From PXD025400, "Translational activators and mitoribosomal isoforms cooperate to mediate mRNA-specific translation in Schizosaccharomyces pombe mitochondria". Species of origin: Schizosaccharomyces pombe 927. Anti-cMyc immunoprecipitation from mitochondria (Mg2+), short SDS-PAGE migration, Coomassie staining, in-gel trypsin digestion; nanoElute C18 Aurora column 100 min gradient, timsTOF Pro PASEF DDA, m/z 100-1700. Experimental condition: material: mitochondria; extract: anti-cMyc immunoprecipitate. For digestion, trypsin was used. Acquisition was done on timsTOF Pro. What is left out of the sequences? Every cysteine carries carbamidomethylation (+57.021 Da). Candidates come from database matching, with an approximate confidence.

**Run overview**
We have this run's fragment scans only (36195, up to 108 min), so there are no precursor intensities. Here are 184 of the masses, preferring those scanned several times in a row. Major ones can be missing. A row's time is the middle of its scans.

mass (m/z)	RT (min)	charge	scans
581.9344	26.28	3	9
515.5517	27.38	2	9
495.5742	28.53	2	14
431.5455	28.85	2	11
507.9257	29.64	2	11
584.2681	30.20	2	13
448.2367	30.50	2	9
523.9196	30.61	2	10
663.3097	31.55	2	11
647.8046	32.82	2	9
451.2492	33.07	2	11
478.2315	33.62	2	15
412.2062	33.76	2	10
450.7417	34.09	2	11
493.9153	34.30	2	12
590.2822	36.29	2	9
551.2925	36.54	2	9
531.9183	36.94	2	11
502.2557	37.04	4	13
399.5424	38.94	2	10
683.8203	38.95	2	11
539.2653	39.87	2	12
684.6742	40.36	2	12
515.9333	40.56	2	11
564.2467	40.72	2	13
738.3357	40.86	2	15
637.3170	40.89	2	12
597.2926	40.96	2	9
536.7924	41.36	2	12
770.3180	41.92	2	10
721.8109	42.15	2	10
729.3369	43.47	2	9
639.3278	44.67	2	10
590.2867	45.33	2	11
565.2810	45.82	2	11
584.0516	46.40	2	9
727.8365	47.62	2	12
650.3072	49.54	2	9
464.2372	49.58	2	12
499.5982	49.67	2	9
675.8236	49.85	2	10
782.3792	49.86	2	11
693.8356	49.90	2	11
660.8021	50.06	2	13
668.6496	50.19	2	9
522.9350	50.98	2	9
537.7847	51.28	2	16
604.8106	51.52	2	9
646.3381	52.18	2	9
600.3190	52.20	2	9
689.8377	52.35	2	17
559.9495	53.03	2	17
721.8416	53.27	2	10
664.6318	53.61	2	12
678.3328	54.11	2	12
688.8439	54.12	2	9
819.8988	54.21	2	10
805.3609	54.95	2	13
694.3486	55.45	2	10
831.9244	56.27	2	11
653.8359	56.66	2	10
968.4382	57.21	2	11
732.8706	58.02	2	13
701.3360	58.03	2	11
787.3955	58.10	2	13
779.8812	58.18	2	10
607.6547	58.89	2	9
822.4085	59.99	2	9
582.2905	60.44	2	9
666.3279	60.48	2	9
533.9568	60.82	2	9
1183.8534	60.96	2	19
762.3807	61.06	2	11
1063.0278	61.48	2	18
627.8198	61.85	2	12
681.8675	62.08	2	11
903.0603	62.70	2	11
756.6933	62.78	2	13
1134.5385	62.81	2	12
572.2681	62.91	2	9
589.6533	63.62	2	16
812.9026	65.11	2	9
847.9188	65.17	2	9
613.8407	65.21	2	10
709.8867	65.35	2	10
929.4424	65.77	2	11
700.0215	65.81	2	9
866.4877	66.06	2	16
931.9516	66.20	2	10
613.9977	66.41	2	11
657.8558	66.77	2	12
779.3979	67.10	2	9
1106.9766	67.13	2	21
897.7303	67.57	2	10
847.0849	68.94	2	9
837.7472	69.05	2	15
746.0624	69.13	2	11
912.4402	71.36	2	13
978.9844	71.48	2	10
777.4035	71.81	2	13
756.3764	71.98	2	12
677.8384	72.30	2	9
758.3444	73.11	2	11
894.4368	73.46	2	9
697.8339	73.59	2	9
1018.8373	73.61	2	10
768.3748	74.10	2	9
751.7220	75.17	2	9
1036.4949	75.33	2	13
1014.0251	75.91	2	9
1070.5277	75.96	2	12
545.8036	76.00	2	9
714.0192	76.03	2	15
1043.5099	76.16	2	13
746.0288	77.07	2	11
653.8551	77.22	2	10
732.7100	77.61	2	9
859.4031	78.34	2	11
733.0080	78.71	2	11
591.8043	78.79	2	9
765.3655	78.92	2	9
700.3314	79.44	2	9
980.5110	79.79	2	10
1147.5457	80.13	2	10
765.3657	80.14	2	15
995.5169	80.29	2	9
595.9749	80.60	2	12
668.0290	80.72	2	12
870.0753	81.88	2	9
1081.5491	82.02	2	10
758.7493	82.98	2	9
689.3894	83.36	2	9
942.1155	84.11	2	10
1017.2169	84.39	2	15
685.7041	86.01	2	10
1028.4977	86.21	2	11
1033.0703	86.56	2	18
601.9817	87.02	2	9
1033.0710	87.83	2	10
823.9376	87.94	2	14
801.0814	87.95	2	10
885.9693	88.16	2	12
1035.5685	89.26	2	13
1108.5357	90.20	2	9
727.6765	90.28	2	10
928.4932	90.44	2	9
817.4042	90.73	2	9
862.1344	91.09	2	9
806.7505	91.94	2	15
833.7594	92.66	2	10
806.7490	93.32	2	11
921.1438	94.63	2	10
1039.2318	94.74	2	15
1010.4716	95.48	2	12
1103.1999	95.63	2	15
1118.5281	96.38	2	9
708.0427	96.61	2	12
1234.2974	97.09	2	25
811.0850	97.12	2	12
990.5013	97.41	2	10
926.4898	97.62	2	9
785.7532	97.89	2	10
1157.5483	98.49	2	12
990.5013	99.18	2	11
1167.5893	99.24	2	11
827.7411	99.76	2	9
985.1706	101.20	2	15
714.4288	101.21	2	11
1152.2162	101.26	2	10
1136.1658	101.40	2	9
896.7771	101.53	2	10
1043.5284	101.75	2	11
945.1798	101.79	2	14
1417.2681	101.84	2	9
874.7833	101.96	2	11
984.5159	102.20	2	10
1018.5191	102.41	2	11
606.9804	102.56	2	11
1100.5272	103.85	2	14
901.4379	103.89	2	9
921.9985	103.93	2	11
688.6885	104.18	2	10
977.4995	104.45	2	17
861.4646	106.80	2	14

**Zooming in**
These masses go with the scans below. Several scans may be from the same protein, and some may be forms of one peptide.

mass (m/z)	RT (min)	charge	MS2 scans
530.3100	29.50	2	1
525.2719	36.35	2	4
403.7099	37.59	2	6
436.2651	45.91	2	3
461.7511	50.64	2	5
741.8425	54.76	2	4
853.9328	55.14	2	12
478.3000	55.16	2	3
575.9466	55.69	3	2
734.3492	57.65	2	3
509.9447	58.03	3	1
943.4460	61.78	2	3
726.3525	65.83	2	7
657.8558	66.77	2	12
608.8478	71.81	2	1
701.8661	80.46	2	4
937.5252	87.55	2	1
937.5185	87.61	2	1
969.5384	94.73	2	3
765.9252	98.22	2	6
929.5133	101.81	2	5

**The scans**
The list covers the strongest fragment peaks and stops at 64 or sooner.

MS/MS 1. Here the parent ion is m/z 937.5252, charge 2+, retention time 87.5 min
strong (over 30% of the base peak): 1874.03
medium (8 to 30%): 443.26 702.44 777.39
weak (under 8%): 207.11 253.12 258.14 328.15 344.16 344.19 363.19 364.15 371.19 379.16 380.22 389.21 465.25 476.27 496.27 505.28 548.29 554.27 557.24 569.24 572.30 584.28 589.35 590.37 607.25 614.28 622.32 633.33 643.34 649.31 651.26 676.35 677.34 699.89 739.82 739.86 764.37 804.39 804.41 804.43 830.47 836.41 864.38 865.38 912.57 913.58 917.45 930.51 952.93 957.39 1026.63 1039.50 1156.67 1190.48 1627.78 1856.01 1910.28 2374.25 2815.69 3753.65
First choice: SQKVEFENPLILLSEK
Est. probability: 99%
Source protein: Heat shock protein 60, mitochondrial (hsp60, Q09864)
Fragment ions: 1874.03 (parent); 443.26 (b4); 702.44 (y6); 572.30 (b5); 589.35 (y5); 363.19 (y3); 476.27 (y4); 699.89 (b12²⁺); 344.19 (b3); 643.34 (b11²⁺); 913.58 (y8+i); 912.57 (y8); 1026.63 (y9)

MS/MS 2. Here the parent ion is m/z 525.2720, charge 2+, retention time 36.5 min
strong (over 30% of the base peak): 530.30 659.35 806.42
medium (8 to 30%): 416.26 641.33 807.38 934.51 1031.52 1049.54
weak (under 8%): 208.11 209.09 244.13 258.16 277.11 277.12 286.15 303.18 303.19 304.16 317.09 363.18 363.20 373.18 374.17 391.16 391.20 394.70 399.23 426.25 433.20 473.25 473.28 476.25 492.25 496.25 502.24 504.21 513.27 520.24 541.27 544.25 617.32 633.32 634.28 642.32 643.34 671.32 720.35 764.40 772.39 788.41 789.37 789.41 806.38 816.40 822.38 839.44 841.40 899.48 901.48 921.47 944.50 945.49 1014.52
First choice: DKFENLGAR
Est. probability: 99%
Source protein: Heat shock protein 60, mitochondrial (hsp60, Q09864)
Fragment ions: 806.42 (y7); 659.35 (y6); 530.30 (y5); 1049.54 (parent); 416.26 (y4); 641.33 (y6-H2O); 934.51 (y8); 513.27 (y5-NH3); 303.18 (y3); 391.16 (int(FEN)); 520.24 (b4); 391.20 (b3); 286.15 (y3-NH3); 373.18 (b3-H2O); 642.32 (y6-NH3); 374.17 (b3-NH3); 399.23 (y4-NH3); 394.70 (y7-H2O²⁺); 244.13 (b2); 634.28 (b5); 363.20 (a3); 492.25 (a4)

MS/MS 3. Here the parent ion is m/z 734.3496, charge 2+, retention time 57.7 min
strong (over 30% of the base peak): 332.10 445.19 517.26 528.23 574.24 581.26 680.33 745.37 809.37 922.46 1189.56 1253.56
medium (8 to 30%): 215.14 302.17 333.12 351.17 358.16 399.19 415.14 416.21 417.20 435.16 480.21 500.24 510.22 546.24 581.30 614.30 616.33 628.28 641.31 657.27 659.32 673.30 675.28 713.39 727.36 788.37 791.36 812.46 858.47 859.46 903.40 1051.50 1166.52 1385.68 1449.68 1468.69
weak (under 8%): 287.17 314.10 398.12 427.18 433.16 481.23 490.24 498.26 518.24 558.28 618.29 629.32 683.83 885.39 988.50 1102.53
First choice: TISDELEVTEGM(+15.99)K
Est. probability: 99%
Source protein: Heat shock protein 60, mitochondrial (hsp60, Q09864)
Fragment ions: 809.37 (y7); 581.26 (y5); 1253.56 (y11); 680.33 (y6); 922.46 (y8); 1189.56 (y11-CH4SO); 517.26 (y5-CH4SO); 745.37 (y7-CH4SO); 445.19 (int(ISDE)); 528.23 (b5-H2O); 1051.50 (y9); 351.17 (y3); 546.24 (b5); 641.31 (b6-H2O); 1166.52 (y10); 480.21 (y4); 616.33 (y6-CH4SO); 417.20 (b4); 302.17 (b3); 659.32 (b6); 399.19 (b4-H2O); 215.14 (b2); 358.16 (int(DEL)); 435.16 (int(TEGM(+15.99))); 788.37 (b7); 791.36 (y7-H2O); 287.17 (y3-CH4SO); 1102.53 (y10-CH4SO); 683.83 (y12²⁺)

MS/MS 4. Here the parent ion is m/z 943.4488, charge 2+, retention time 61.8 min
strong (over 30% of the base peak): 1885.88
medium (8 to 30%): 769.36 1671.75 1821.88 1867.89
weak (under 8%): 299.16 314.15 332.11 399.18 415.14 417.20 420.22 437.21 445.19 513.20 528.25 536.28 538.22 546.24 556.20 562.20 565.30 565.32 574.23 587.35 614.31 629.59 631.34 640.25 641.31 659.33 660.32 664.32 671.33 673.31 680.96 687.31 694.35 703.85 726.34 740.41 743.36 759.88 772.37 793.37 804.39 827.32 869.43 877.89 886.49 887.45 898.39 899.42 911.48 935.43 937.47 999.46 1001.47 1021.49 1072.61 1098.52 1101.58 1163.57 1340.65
Compared with scan 3, this peptide measures about 418.20 Da heavier. Recurring here: scan 3's b4, b5 and b6. Shifted by that mass: that scan's y3 to 769.36 (y6 here), y5 to 999.46 (y8 here), y6 to 1098.52 (y9 here), y8 to 1340.65 (y11 here), y11 to 1671.75 (y14 here).
First choice: TISDELEVTEGM(+15.99)KFDR
Est. probability: 99%
Source protein: Heat shock protein 60, mitochondrial (hsp60, Q09864)
Fragment ions: 1885.88 (parent); 769.36 (y6); 1671.75 (y14); 999.46 (y8); 1098.52 (y9); 546.24 (b5); 641.31 (b6-H2O); 417.20 (b4); 332.11 (int(SDE)); 1163.57 (y10-CH4SO); 565.30 (y4); 869.43 (b8-H2O); 437.21 (y3); 399.18 (b4-H2O); 659.33 (b6); 445.19 (int(ISDE)); 726.34 (y12-H2O²⁺); 1340.65 (y11)

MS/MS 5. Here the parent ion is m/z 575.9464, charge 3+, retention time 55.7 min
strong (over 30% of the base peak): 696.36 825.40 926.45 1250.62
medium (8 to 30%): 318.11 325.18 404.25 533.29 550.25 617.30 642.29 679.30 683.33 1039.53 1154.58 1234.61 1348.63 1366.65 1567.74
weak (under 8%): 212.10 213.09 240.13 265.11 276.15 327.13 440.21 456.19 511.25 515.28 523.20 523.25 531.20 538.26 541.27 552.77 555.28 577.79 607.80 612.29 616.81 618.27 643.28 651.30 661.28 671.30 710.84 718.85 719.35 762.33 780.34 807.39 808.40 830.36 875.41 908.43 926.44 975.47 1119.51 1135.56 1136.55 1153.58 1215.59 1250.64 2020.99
First choice: GVMADPNLTEYEKEK picked at isotope +2
Est. probability: 99%
Source protein: Heat shock protein 60, mitochondrial (hsp60, Q09864)
Fragment ions: 1250.62 (y10); 926.45 (y7); 696.36 (y5); 825.40 (y6); 1039.53 (y8); 533.29 (y4); 550.25 (int(EYEK)); 1567.74 (y13); 404.25 (y3); 617.30 (y10-NH3²⁺); 1348.63 (y11-NH3); 683.33 (y11²⁺); 1154.58 (y9+i); 325.18 (int(PNL)); 523.20 (int(TEYE)); 327.13 (int(DPN)); 1136.55 (y9-NH3); 276.15 (y2); 908.43 (y7-H2O); 780.34 (b14-H2O²⁺); 616.81 (y10-H2O²⁺); 1153.58 (y9); 515.28 (y4-H2O); 555.28 (int(PNLTE)); 1135.56 (y9-H2O); 808.40 (y6-H2O+i); 807.39 (y6-H2O); 718.85 (y12²⁺); 440.21 (int(DPNL)); 456.19 (b5-H2O)

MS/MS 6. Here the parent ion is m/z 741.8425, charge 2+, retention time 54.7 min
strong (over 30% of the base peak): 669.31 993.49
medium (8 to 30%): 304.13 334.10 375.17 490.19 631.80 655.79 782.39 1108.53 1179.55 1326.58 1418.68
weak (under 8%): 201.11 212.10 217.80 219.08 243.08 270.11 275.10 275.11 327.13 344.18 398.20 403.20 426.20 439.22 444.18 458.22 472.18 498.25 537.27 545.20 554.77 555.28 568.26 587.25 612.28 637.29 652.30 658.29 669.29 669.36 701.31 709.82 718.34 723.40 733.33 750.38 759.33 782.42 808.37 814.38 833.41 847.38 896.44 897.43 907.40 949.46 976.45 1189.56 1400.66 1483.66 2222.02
First choice: GVM(+15.99)ADPNLTEYEK
Est. probability: 99%
Source protein: Heat shock protein 60, mitochondrial (hsp60, Q09864)
Fragment ions: 993.49 (y8); 669.31 (y5); 304.13 (b3); 1179.55 (y10); 1326.58 (y11); 490.19 (b5); 1108.53 (y9); 375.17 (b4); 782.39 (y6); 439.22 (y3); 568.26 (y4); 472.18 (b5-H2O); 426.20 (b5-CH4SO); 555.28 (int(PNLTE)); 896.44 (y7); 219.08 (int(M(+15.99)A)); 554.77 (y9²⁺); 750.38 (b8-CH4SO); 327.13 (int(DPN)); 718.34 (int(PNLTEY)); 587.25 (b6); 637.29 (b7-CH4SO); 344.18 (int(LTE)); 733.33 (parent-NH3²⁺); 976.45 (y8-NH3); 458.22 (int(NLTE)); 814.38 (b8); 212.10 (int(PN))

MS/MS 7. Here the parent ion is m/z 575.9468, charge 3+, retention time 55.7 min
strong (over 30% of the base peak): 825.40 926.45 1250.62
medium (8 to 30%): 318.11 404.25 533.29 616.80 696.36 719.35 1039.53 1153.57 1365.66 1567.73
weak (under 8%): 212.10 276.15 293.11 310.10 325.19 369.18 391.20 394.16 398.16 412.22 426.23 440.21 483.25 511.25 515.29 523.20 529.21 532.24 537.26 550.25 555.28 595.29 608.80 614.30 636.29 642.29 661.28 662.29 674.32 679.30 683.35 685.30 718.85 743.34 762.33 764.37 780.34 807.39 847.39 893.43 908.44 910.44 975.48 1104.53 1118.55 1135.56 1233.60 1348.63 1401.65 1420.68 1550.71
First choice: GVMADPNLTEYEKEK picked at isotope +2
Est. probability: 99%
Source protein: Heat shock protein 60, mitochondrial (hsp60, Q09864)
Fragment ions: 1250.62 (y10); 926.45 (y7); 825.40 (y6); 696.36 (y5); 1039.53 (y8); 1365.66 (y11); 1567.73 (y13); 404.25 (y3); 1153.57 (y9); 533.29 (y4); 318.11 (int(MAD)); 719.35 (y12²⁺+i); 1348.63 (y11-NH3); 550.25 (int(EYEK)); 807.39 (y6-H2O); 718.85 (y12²⁺); 325.19 (int(PNL)); 908.44 (y7-H2O); 685.30 (b7); 426.23 (int(PNLT)); 1550.71 (y13-NH3); 1233.60 (y10-NH3); 523.20 (int(TEYE)); 276.15 (y2); 674.32 (y11-H2O²⁺); 1135.56 (y9-H2O); 394.16 (int(TEY)); 212.10 (int(PN)); 440.21 (int(DPNL)); 515.29 (y4-H2O); 293.11 (int(EY))

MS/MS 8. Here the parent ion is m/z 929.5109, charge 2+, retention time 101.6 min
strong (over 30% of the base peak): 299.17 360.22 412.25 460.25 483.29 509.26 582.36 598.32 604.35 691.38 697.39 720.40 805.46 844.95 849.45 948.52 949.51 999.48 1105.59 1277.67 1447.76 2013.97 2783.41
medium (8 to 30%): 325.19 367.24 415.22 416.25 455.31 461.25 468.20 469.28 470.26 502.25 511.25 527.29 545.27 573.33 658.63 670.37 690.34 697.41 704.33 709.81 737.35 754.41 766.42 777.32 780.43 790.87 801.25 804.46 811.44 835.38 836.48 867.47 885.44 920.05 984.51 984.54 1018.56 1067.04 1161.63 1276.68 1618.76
First choice: GIQLAVDNVVEFLQANK
Est. probability: 99%
Source protein: Heat shock protein 60, mitochondrial (hsp60, Q09864)
Fragment ions: 299.17 (b3); 483.29 (b5); 849.45 (y7); 412.25 (b4); 697.39 (b7); 582.36 (b6); 948.52 (y8); 460.25 (y4); 720.40 (y6); 811.44 (b8); 780.43 (y14²⁺); 1161.63 (y10); 573.33 (y5)

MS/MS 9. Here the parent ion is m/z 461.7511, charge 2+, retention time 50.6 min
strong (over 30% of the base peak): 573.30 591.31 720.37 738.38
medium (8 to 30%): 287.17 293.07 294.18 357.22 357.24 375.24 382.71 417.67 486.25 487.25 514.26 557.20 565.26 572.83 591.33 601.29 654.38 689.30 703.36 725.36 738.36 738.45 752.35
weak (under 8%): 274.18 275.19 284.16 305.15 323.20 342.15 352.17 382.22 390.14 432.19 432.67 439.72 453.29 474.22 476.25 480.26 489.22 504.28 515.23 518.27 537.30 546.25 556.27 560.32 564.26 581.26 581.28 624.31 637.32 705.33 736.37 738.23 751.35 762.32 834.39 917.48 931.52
First choice: AIFSETVR
Est. probability: 99%
Source protein: Heat shock protein 60, mitochondrial (hsp60, Q09864)
Fragment ions: 738.38 (y6); 591.31 (y5); 720.37 (y6-H2O); 573.30 (y5-H2O); 357.22 (y3-H2O); 375.24 (y3); 487.25 (y4-NH3); 274.18 (y2); 504.28 (y4)

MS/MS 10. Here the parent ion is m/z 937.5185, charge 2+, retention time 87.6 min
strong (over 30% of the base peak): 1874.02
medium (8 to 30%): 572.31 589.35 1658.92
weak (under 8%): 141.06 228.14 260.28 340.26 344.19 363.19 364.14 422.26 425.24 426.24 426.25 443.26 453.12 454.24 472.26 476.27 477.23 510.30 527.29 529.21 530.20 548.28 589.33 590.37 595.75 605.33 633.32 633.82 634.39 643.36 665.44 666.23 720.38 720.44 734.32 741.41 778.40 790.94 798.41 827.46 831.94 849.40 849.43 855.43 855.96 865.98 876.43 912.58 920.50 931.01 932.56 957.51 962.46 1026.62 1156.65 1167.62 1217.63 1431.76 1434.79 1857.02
Same precursor as scan 1 and at about the same time. Shared peaks include scan 1's b4, b5, b11²⁺, y3, y4, y5, y8 and y9.
First choice: SQKVEFENPLILLSEK
Est. probability: 99%
Source protein: Heat shock protein 60, mitochondrial (hsp60, Q09864)
Fragment ions: 1874.02 (parent); 1658.92 (y14); 572.31 (b5); 589.35 (y5); 912.58 (y8); 363.19 (y3); 476.27 (y4); 443.26 (b4); 962.46 (b8); 643.36 (b11²⁺); 1431.76 (y12); 855.96 (b15-NH3²⁺); 1026.62 (y9); 344.19 (b3); 426.24 (b4-NH3); 790.94 (b14-H2O²⁺)

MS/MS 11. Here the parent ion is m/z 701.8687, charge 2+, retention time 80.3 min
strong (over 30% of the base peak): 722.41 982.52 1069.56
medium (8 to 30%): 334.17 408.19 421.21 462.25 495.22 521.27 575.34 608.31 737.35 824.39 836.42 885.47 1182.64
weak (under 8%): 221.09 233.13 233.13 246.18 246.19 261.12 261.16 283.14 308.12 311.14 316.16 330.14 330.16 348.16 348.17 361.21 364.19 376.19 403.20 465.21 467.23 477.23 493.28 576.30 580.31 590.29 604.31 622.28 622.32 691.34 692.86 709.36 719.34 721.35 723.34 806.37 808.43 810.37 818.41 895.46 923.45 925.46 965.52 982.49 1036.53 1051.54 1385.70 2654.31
First choice: GYISPYFITDVK
Est. probability: 99%
Source protein: Heat shock protein 60, mitochondrial (hsp60, Q09864)
Fragment ions: 982.52 (y8); 1069.56 (y9); 722.41 (y6); 462.25 (y4); 737.35 (int(PYFITD)); 575.34 (y5); 885.47 (y7); 408.19 (int(PYF)); 495.22 (int(SPYF)); 421.21 (b4); 521.27 (int(PYFI)); 334.17 (b3); 1182.64 (y10); 246.18 (y2); 348.16 (int(SPY)); 261.12 (int(PY)); 477.23 (int(FITD)); 361.21 (y3); 1051.54 (y9-H2O); 221.09 (b2); 403.20 (b4-H2O); 622.32 (int(PYFIT)); 233.13 (int(PY-CO)); 330.14 (int(SPY-H2O)); 364.19 (int(YIS)); 316.16 (b3-H2O); 261.16 (int(FI)); 311.14 (int(YF)); 692.86 (parent-H2O²⁺)

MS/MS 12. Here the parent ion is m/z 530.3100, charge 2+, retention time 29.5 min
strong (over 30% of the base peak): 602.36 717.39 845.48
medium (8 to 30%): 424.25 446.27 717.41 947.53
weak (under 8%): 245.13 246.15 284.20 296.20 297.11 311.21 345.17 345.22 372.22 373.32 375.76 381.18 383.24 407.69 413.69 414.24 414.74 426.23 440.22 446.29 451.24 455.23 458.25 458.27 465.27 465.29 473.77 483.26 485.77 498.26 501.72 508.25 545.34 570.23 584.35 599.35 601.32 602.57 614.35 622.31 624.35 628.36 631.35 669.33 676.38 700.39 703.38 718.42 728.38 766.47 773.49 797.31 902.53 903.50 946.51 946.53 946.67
First choice: ITKDGVTVAR
Est. probability: 99%
Source protein: Heat shock protein 60, mitochondrial (hsp60, Q09864)
Fragment ions: 717.39 (y7); 602.36 (y6); 845.48 (y8); 446.27 (y4); 473.77 (y9²⁺); 545.34 (y5); 414.74 (y8-NH3²⁺); 946.53 (y9); 414.24 (y8-H2O²⁺); 498.26 (b5-NH3); 345.22 (y3); 584.35 (y6-H2O); 458.27 (b4); 614.35 (b6); 246.15 (y2)

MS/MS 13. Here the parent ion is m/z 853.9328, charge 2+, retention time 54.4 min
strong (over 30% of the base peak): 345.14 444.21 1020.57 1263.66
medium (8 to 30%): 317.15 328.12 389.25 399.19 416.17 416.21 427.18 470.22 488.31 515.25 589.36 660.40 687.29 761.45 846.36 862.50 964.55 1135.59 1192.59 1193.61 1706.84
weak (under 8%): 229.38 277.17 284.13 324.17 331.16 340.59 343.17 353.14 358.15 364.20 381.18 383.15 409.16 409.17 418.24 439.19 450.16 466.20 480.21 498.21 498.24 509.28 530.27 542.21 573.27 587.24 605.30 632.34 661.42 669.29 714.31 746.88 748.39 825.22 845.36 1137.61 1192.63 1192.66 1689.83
First choice: TNEVAGDGTTTATVLTR
Est. probability: 99%
Source protein: Heat shock protein 60, mitochondrial (hsp60, Q09864)
Fragment ions: 345.14 (b3); 444.21 (b4); 1263.66 (y13); 1020.57 (y10); 862.50 (y8); 589.36 (y5); 389.25 (y3); 488.31 (y4); 761.45 (y7); 328.12 (b3-NH3); 416.21 (a4); 515.25 (b5); 427.18 (b4-NH3); 317.15 (a3); 687.29 (b7); 1135.59 (y11); 660.40 (y6); 1192.63 (y12); 632.34 (y13²⁺); 498.21 (b5-NH3); 845.36 (b9); 669.29 (b7-H2O)

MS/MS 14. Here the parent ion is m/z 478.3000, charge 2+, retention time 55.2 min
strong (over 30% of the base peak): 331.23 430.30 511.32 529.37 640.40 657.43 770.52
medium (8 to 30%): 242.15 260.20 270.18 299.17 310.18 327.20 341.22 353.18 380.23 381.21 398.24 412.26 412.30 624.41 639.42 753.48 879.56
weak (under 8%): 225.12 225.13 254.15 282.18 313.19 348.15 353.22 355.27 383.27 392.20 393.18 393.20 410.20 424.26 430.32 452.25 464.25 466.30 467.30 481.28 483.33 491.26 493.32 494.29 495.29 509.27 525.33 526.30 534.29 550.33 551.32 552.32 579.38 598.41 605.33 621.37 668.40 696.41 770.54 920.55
First choice: GQLQVVAIK
Est. probability: 99%
Source protein: Heat shock protein 60, mitochondrial (hsp60, Q09864)
Fragment ions: 770.52 (y7); 657.43 (y6); 529.37 (y5); 430.30 (y4); 640.40 (y6-NH3); 331.23 (y3); 398.24 (int(QVVA)); 341.22 (int(LQV)); 242.15 (int(QL)); 270.18 (int(VVA)); 327.20 (int(QVV)); 299.17 (b3); 260.20 (y2); 753.48 (y7-NH3); 383.27 (int(VVAI)); 696.41 (b7); 509.27 (b5-NH3); 526.30 (b5); 410.20 (b4-NH3)

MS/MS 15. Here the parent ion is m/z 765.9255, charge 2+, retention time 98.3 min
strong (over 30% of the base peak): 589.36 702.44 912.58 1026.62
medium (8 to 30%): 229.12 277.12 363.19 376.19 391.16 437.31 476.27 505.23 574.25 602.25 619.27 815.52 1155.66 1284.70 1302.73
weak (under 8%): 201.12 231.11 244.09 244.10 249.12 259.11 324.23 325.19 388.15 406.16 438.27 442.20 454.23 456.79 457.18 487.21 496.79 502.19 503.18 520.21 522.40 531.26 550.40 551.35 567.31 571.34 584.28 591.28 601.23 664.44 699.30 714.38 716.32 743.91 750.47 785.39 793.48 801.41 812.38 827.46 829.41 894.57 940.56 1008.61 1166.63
Compared with scan 10, this peptide measures about 343.19 Da lighter. Shared peaks include scan 10's y3, y4, y5, y8 and y9. Shifted by that mass: that scan's b5 to 229.12 (b2 here), b8 to 619.27 (b5 here).
First choice: VEFENPLILLSEK
Est. probability: 99%
Source protein: Heat shock protein 60, mitochondrial (hsp60, Q09864)
Fragment ions: 912.58 (y8); 589.36 (y5); 1026.62 (y9); 702.44 (y6); 476.27 (y4); 1302.73 (y11); 505.23 (b4); 1155.66 (y10); 619.27 (b5); 391.16 (int(FEN)); 363.19 (y3); 815.52 (y7); 602.25 (b5-NH3); 376.19 (b3); 437.31 (int(PLIL)); 277.12 (int(EF)); 229.12 (b2); 550.40 (int(PLILL)); 249.12 (int(EF-CO)); 406.16 (int(EFE)); 829.41 (b7); 456.79 (y8²⁺); 699.30 (b6-NH3); 812.38 (b7-NH3); 325.19 (int(NPL)); 438.27 (int(NPLI)); 520.21 (int(EFEN)); 324.23 (int(PLI)); 388.15 (int(EFE-H2O)); 259.11 (int(EF-H2O)); 801.41 (a7); 454.23 (int(ENPL)); 244.09 (int(EN)); 716.32 (b6); 894.57 (y8-H2O); 201.12 (a2); 571.34 (y5-H2O); 1008.61 (y9-H2O)

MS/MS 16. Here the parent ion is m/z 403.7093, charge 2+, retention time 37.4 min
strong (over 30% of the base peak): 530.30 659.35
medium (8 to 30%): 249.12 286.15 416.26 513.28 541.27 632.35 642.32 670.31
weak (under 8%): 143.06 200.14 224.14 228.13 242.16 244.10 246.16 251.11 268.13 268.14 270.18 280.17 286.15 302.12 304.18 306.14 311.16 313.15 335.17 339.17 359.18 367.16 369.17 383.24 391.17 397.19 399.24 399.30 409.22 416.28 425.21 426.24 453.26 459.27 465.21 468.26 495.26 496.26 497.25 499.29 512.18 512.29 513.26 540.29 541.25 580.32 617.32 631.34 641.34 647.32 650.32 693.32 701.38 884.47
Compared with scan 2, the neutral mass is about 243.13 Da lighter. Shared peaks include scan 2's y4, y5 and y6.
First choice: FENLGAR
Est. probability: 99%
Source protein: Heat shock protein 60, mitochondrial (hsp60, Q09864)
Fragment ions: 530.30 (y5); 659.35 (y6); 416.26 (y4); 513.28 (y5-NH3); 249.12 (a2); 642.32 (y6-NH3); 286.15 (y3-NH3); 641.34 (y6-H2O); 399.24 (y4-NH3); 246.16 (y2)

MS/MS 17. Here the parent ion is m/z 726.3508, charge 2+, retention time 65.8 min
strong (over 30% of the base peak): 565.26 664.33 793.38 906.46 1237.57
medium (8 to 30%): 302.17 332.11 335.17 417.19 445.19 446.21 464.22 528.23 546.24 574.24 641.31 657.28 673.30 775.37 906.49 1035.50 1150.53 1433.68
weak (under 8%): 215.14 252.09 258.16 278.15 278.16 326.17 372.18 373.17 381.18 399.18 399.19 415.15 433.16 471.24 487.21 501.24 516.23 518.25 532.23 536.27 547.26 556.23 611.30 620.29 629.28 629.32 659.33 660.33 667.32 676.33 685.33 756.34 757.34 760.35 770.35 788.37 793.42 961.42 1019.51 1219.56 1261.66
Against scan 3, the neutral mass is about 16.00 Da lighter. The peaks in common include scan 3's b2, b3, b4, b5, b6 and b7. Moved by the same mass: that scan's y3 to 335.17, y4 to 464.22, y5 to 565.26, y6 to 664.33, y7 to 793.38.
First choice: TISDELEVTEGMK
Est. probability: 99%
Source protein: Heat shock protein 60, mitochondrial (hsp60, Q09864)
Fragment ions: 1237.57 (y11); 793.38 (y7); 565.26 (y5); 664.33 (y6); 906.46 (y8); 1150.53 (y10); 335.17 (y3); 1035.50 (y9); 546.24 (b5); 332.11 (int(SDE)); 528.23 (b5-H2O); 417.19 (b4); 302.17 (b3); 464.22 (y4); 445.19 (int(ISDE)); 775.37 (y7-H2O); 446.21 (y4-H2O); 641.31 (b6-H2O); 1219.56 (y11-H2O); 770.35 (b7-H2O); 547.26 (y5-H2O); 399.18 (b4-H2O); 518.25 (y9²⁺); 667.32 (y12-NH3²⁺); 278.15 (y2); 659.33 (b6); 372.18 (int(ELE)); 788.37 (b7); 215.14 (b2)

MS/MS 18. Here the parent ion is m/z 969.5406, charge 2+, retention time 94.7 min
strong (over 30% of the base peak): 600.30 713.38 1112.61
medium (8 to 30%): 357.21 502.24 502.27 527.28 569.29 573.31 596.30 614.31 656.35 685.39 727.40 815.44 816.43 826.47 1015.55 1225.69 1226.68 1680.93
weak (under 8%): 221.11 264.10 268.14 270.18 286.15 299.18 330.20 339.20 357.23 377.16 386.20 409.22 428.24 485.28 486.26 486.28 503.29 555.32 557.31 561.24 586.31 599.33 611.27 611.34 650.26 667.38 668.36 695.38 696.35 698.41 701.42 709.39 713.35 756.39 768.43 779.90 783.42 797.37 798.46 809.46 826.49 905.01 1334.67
First choice: VSAVQDILPSLELAAQQR
Est. probability: 99%
Source protein: Heat shock protein 60, mitochondrial (hsp60, Q09864)
Fragment ions: 1112.61 (y10); 713.38 (b7); 600.30 (b6); 826.47 (b8); 685.39 (a7); 727.40 (y13²⁺); 1225.69 (y11); 357.21 (b4); 1680.93 (y15); 502.27 (y4); 573.31 (y5); 815.44 (y7); 1015.55 (y9); 286.15 (y2-NH3); 696.35 (b7-NH3); 611.34 (int(PSLELA)); 339.20 (b4-H2O); 386.20 (int(SAVQ)); 695.38 (b7-H2O); 485.28 (b5)

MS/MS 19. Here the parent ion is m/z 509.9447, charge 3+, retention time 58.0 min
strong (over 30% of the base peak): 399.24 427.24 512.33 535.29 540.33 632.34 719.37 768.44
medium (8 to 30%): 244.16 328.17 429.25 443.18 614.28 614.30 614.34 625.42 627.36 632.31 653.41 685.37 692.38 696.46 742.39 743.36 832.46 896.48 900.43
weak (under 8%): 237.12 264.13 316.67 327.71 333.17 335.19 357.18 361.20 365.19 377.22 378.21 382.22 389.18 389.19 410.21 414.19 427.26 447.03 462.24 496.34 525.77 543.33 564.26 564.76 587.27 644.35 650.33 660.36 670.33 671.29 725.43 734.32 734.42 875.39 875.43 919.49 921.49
First choice: GRNVLIDQPFGSPK
Est. probability: 99%
Source protein: Heat shock protein 60, mitochondrial (hsp60, Q09864)
Fragment ions: 632.34 (y6); 540.33 (b5); 768.44 (b7); 427.24 (b4); 512.33 (a5); 535.29 (y5); 399.24 (a4); 653.41 (b6); 244.16 (y2); 625.42 (a6); 328.17 (b3); 743.36 (y7-NH3); 614.34 (y6-H2O); 742.39 (y7-H2O); 875.43 (y8); 410.21 (b4-NH3); 357.18 (int(IDQ)); 316.67 (y6²⁺)

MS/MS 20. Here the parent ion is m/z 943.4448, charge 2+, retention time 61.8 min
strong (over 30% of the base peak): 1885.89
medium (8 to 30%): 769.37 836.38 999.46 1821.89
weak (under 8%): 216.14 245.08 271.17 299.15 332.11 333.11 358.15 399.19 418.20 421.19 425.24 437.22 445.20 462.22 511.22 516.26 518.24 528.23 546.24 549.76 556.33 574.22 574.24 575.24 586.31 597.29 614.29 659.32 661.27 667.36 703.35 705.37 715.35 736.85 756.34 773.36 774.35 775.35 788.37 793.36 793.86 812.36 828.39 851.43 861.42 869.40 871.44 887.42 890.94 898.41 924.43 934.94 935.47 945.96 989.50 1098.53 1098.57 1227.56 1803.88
Same precursor as scan 4 and at about the same time. Recurring here: that scan's b5, b6, y3, y6, y8 and y9.
First choice: TISDELEVTEGM(+15.99)KFDR
Est. probability: 99%
Source protein: Heat shock protein 60, mitochondrial (hsp60, Q09864)
Fragment ions: 1885.89 (parent); 769.37 (y6); 999.46 (y8); 836.38 (y14²⁺); 546.24 (b5); 788.37 (b7); 1227.56 (y10); 898.41 (y7); 705.37 (y6-CH4SO); 1098.53 (y9); 437.22 (y3); 528.23 (b5-H2O); 887.42 (b8); 659.32 (b6); 614.29 (y10²⁺); 934.94 (parent-NH3²⁺); 399.19 (b4-H2O); 549.76 (y9²⁺)

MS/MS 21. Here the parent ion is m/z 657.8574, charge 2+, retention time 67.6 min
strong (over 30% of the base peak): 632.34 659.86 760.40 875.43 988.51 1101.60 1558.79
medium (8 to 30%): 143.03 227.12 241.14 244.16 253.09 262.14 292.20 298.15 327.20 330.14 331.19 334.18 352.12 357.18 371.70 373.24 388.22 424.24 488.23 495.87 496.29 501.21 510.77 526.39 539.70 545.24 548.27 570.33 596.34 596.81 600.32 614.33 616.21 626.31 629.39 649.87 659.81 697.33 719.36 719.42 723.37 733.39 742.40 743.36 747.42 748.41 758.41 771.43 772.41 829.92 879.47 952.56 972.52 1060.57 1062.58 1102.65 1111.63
Relative to scan 19, the neutral mass is about 213.11 Da lighter. The peaks in common include scan 19's y2, y6 and y8.
First choice: NVLIDQPFGSPK
Est. probability: 99%
Source protein: Heat shock protein 60, mitochondrial (hsp60, Q09864)
Fragment ions: 988.51 (y9); 875.43 (y8); 1101.60 (y10); 632.34 (y6); 760.40 (y7); 327.20 (b3); 357.18 (int(IDQ)); 614.33 (y6-H2O); 388.22 (y4); 743.36 (y7-NH3); 742.40 (y7-H2O); 244.16 (y2); 371.70 (y7-H2O²⁺); 331.19 (y3)

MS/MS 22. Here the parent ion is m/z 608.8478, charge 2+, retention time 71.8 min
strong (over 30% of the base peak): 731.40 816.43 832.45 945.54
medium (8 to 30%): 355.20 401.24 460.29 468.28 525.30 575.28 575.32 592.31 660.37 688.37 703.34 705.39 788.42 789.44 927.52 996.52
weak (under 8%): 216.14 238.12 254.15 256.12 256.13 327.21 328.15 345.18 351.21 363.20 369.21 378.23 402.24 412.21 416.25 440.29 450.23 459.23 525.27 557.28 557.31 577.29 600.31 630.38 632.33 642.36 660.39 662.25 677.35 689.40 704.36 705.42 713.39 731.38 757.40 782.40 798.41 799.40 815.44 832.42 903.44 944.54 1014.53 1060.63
First choice: ASLLTGVDTLAR
Est. probability: 90%
Source protein: Heat shock protein 60, mitochondrial (hsp60, Q09864)
Fragment ions: 832.45 (y8); 731.40 (y7); 945.54 (y9); 525.30 (b6-H2O); 460.29 (y4); 468.28 (b5-H2O); 575.32 (y5); 927.52 (y9-H2O); 254.15 (b3-H2O); 757.40 (b8); 713.39 (y7-H2O)

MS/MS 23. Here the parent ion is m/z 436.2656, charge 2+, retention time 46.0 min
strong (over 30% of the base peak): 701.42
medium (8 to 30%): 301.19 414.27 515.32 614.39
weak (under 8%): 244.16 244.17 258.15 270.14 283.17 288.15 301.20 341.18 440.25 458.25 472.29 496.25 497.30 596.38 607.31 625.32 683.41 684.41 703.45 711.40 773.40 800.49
First choice: AVSVTLGPK
Est. probability: 99%
Source protein: Heat shock protein 60, mitochondrial (hsp60, Q09864)
Fragment ions: 701.42 (y7); 515.32 (y5); 301.19 (y3); 614.39 (y6); 414.27 (y4); 288.15 (int(SVT)); 244.16 (y2); 440.25 (b5-H2O); 800.49 (y8); 458.25 (b5); 270.14 (int(SVT-H2O)); 683.41 (y7-H2O); 596.38 (y6-H2O); 283.17 (y3-H2O); 497.30 (y5-H2O)

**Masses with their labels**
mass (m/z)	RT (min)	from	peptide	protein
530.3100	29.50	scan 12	ITKDGVTVAR	hsp60
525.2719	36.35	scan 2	DKFENLGAR	hsp60
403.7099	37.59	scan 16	FENLGAR	hsp60
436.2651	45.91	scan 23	AVSVTLGPK	hsp60
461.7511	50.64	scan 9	AIFSETVR	hsp60
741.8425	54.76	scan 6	GVM(+15.99)ADPNLTEYEK	hsp60
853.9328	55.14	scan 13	TNEVAGDGTTTATVLTR	hsp60
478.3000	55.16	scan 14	GQLQVVAIK	hsp60
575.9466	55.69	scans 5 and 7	GVMADPNLTEYEKEK picked at isotope +2	hsp60
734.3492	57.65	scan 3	TISDELEVTEGM(+15.99)K	hsp60
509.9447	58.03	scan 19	GRNVLIDQPFGSPK	hsp60
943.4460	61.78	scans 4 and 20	TISDELEVTEGM(+15.99)KFDR	hsp60
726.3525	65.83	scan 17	TISDELEVTEGMK	hsp60
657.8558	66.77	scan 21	NVLIDQPFGSPK	hsp60
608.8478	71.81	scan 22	ASLLTGVDTLAR	hsp60
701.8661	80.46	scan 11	GYISPYFITDVK	hsp60
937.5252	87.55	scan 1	SQKVEFENPLILLSEK	hsp60
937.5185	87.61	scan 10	SQKVEFENPLILLSEK	hsp60
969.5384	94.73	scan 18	VSAVQDILPSLELAAQQR	hsp60
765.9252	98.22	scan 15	VEFENPLILLSEK	hsp60
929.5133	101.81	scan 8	GIQLAVDNVVEFLQANK	hsp60

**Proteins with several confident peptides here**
- Scans 1, 2, 3, 4, 5, 6, 7, 8, 9, 10, 11, 12, 13, 14, 15, 16, 17, 18, 19, 20, 21, 22 and 23: 19 peptides of Heat shock protein 60, mitochondrial (hsp60, Q09864). These scans cover residues 45-89, 95-103, 112-136, 150-166, 213-256, 258-275, 300-308 and 382-396 of its 582 residues.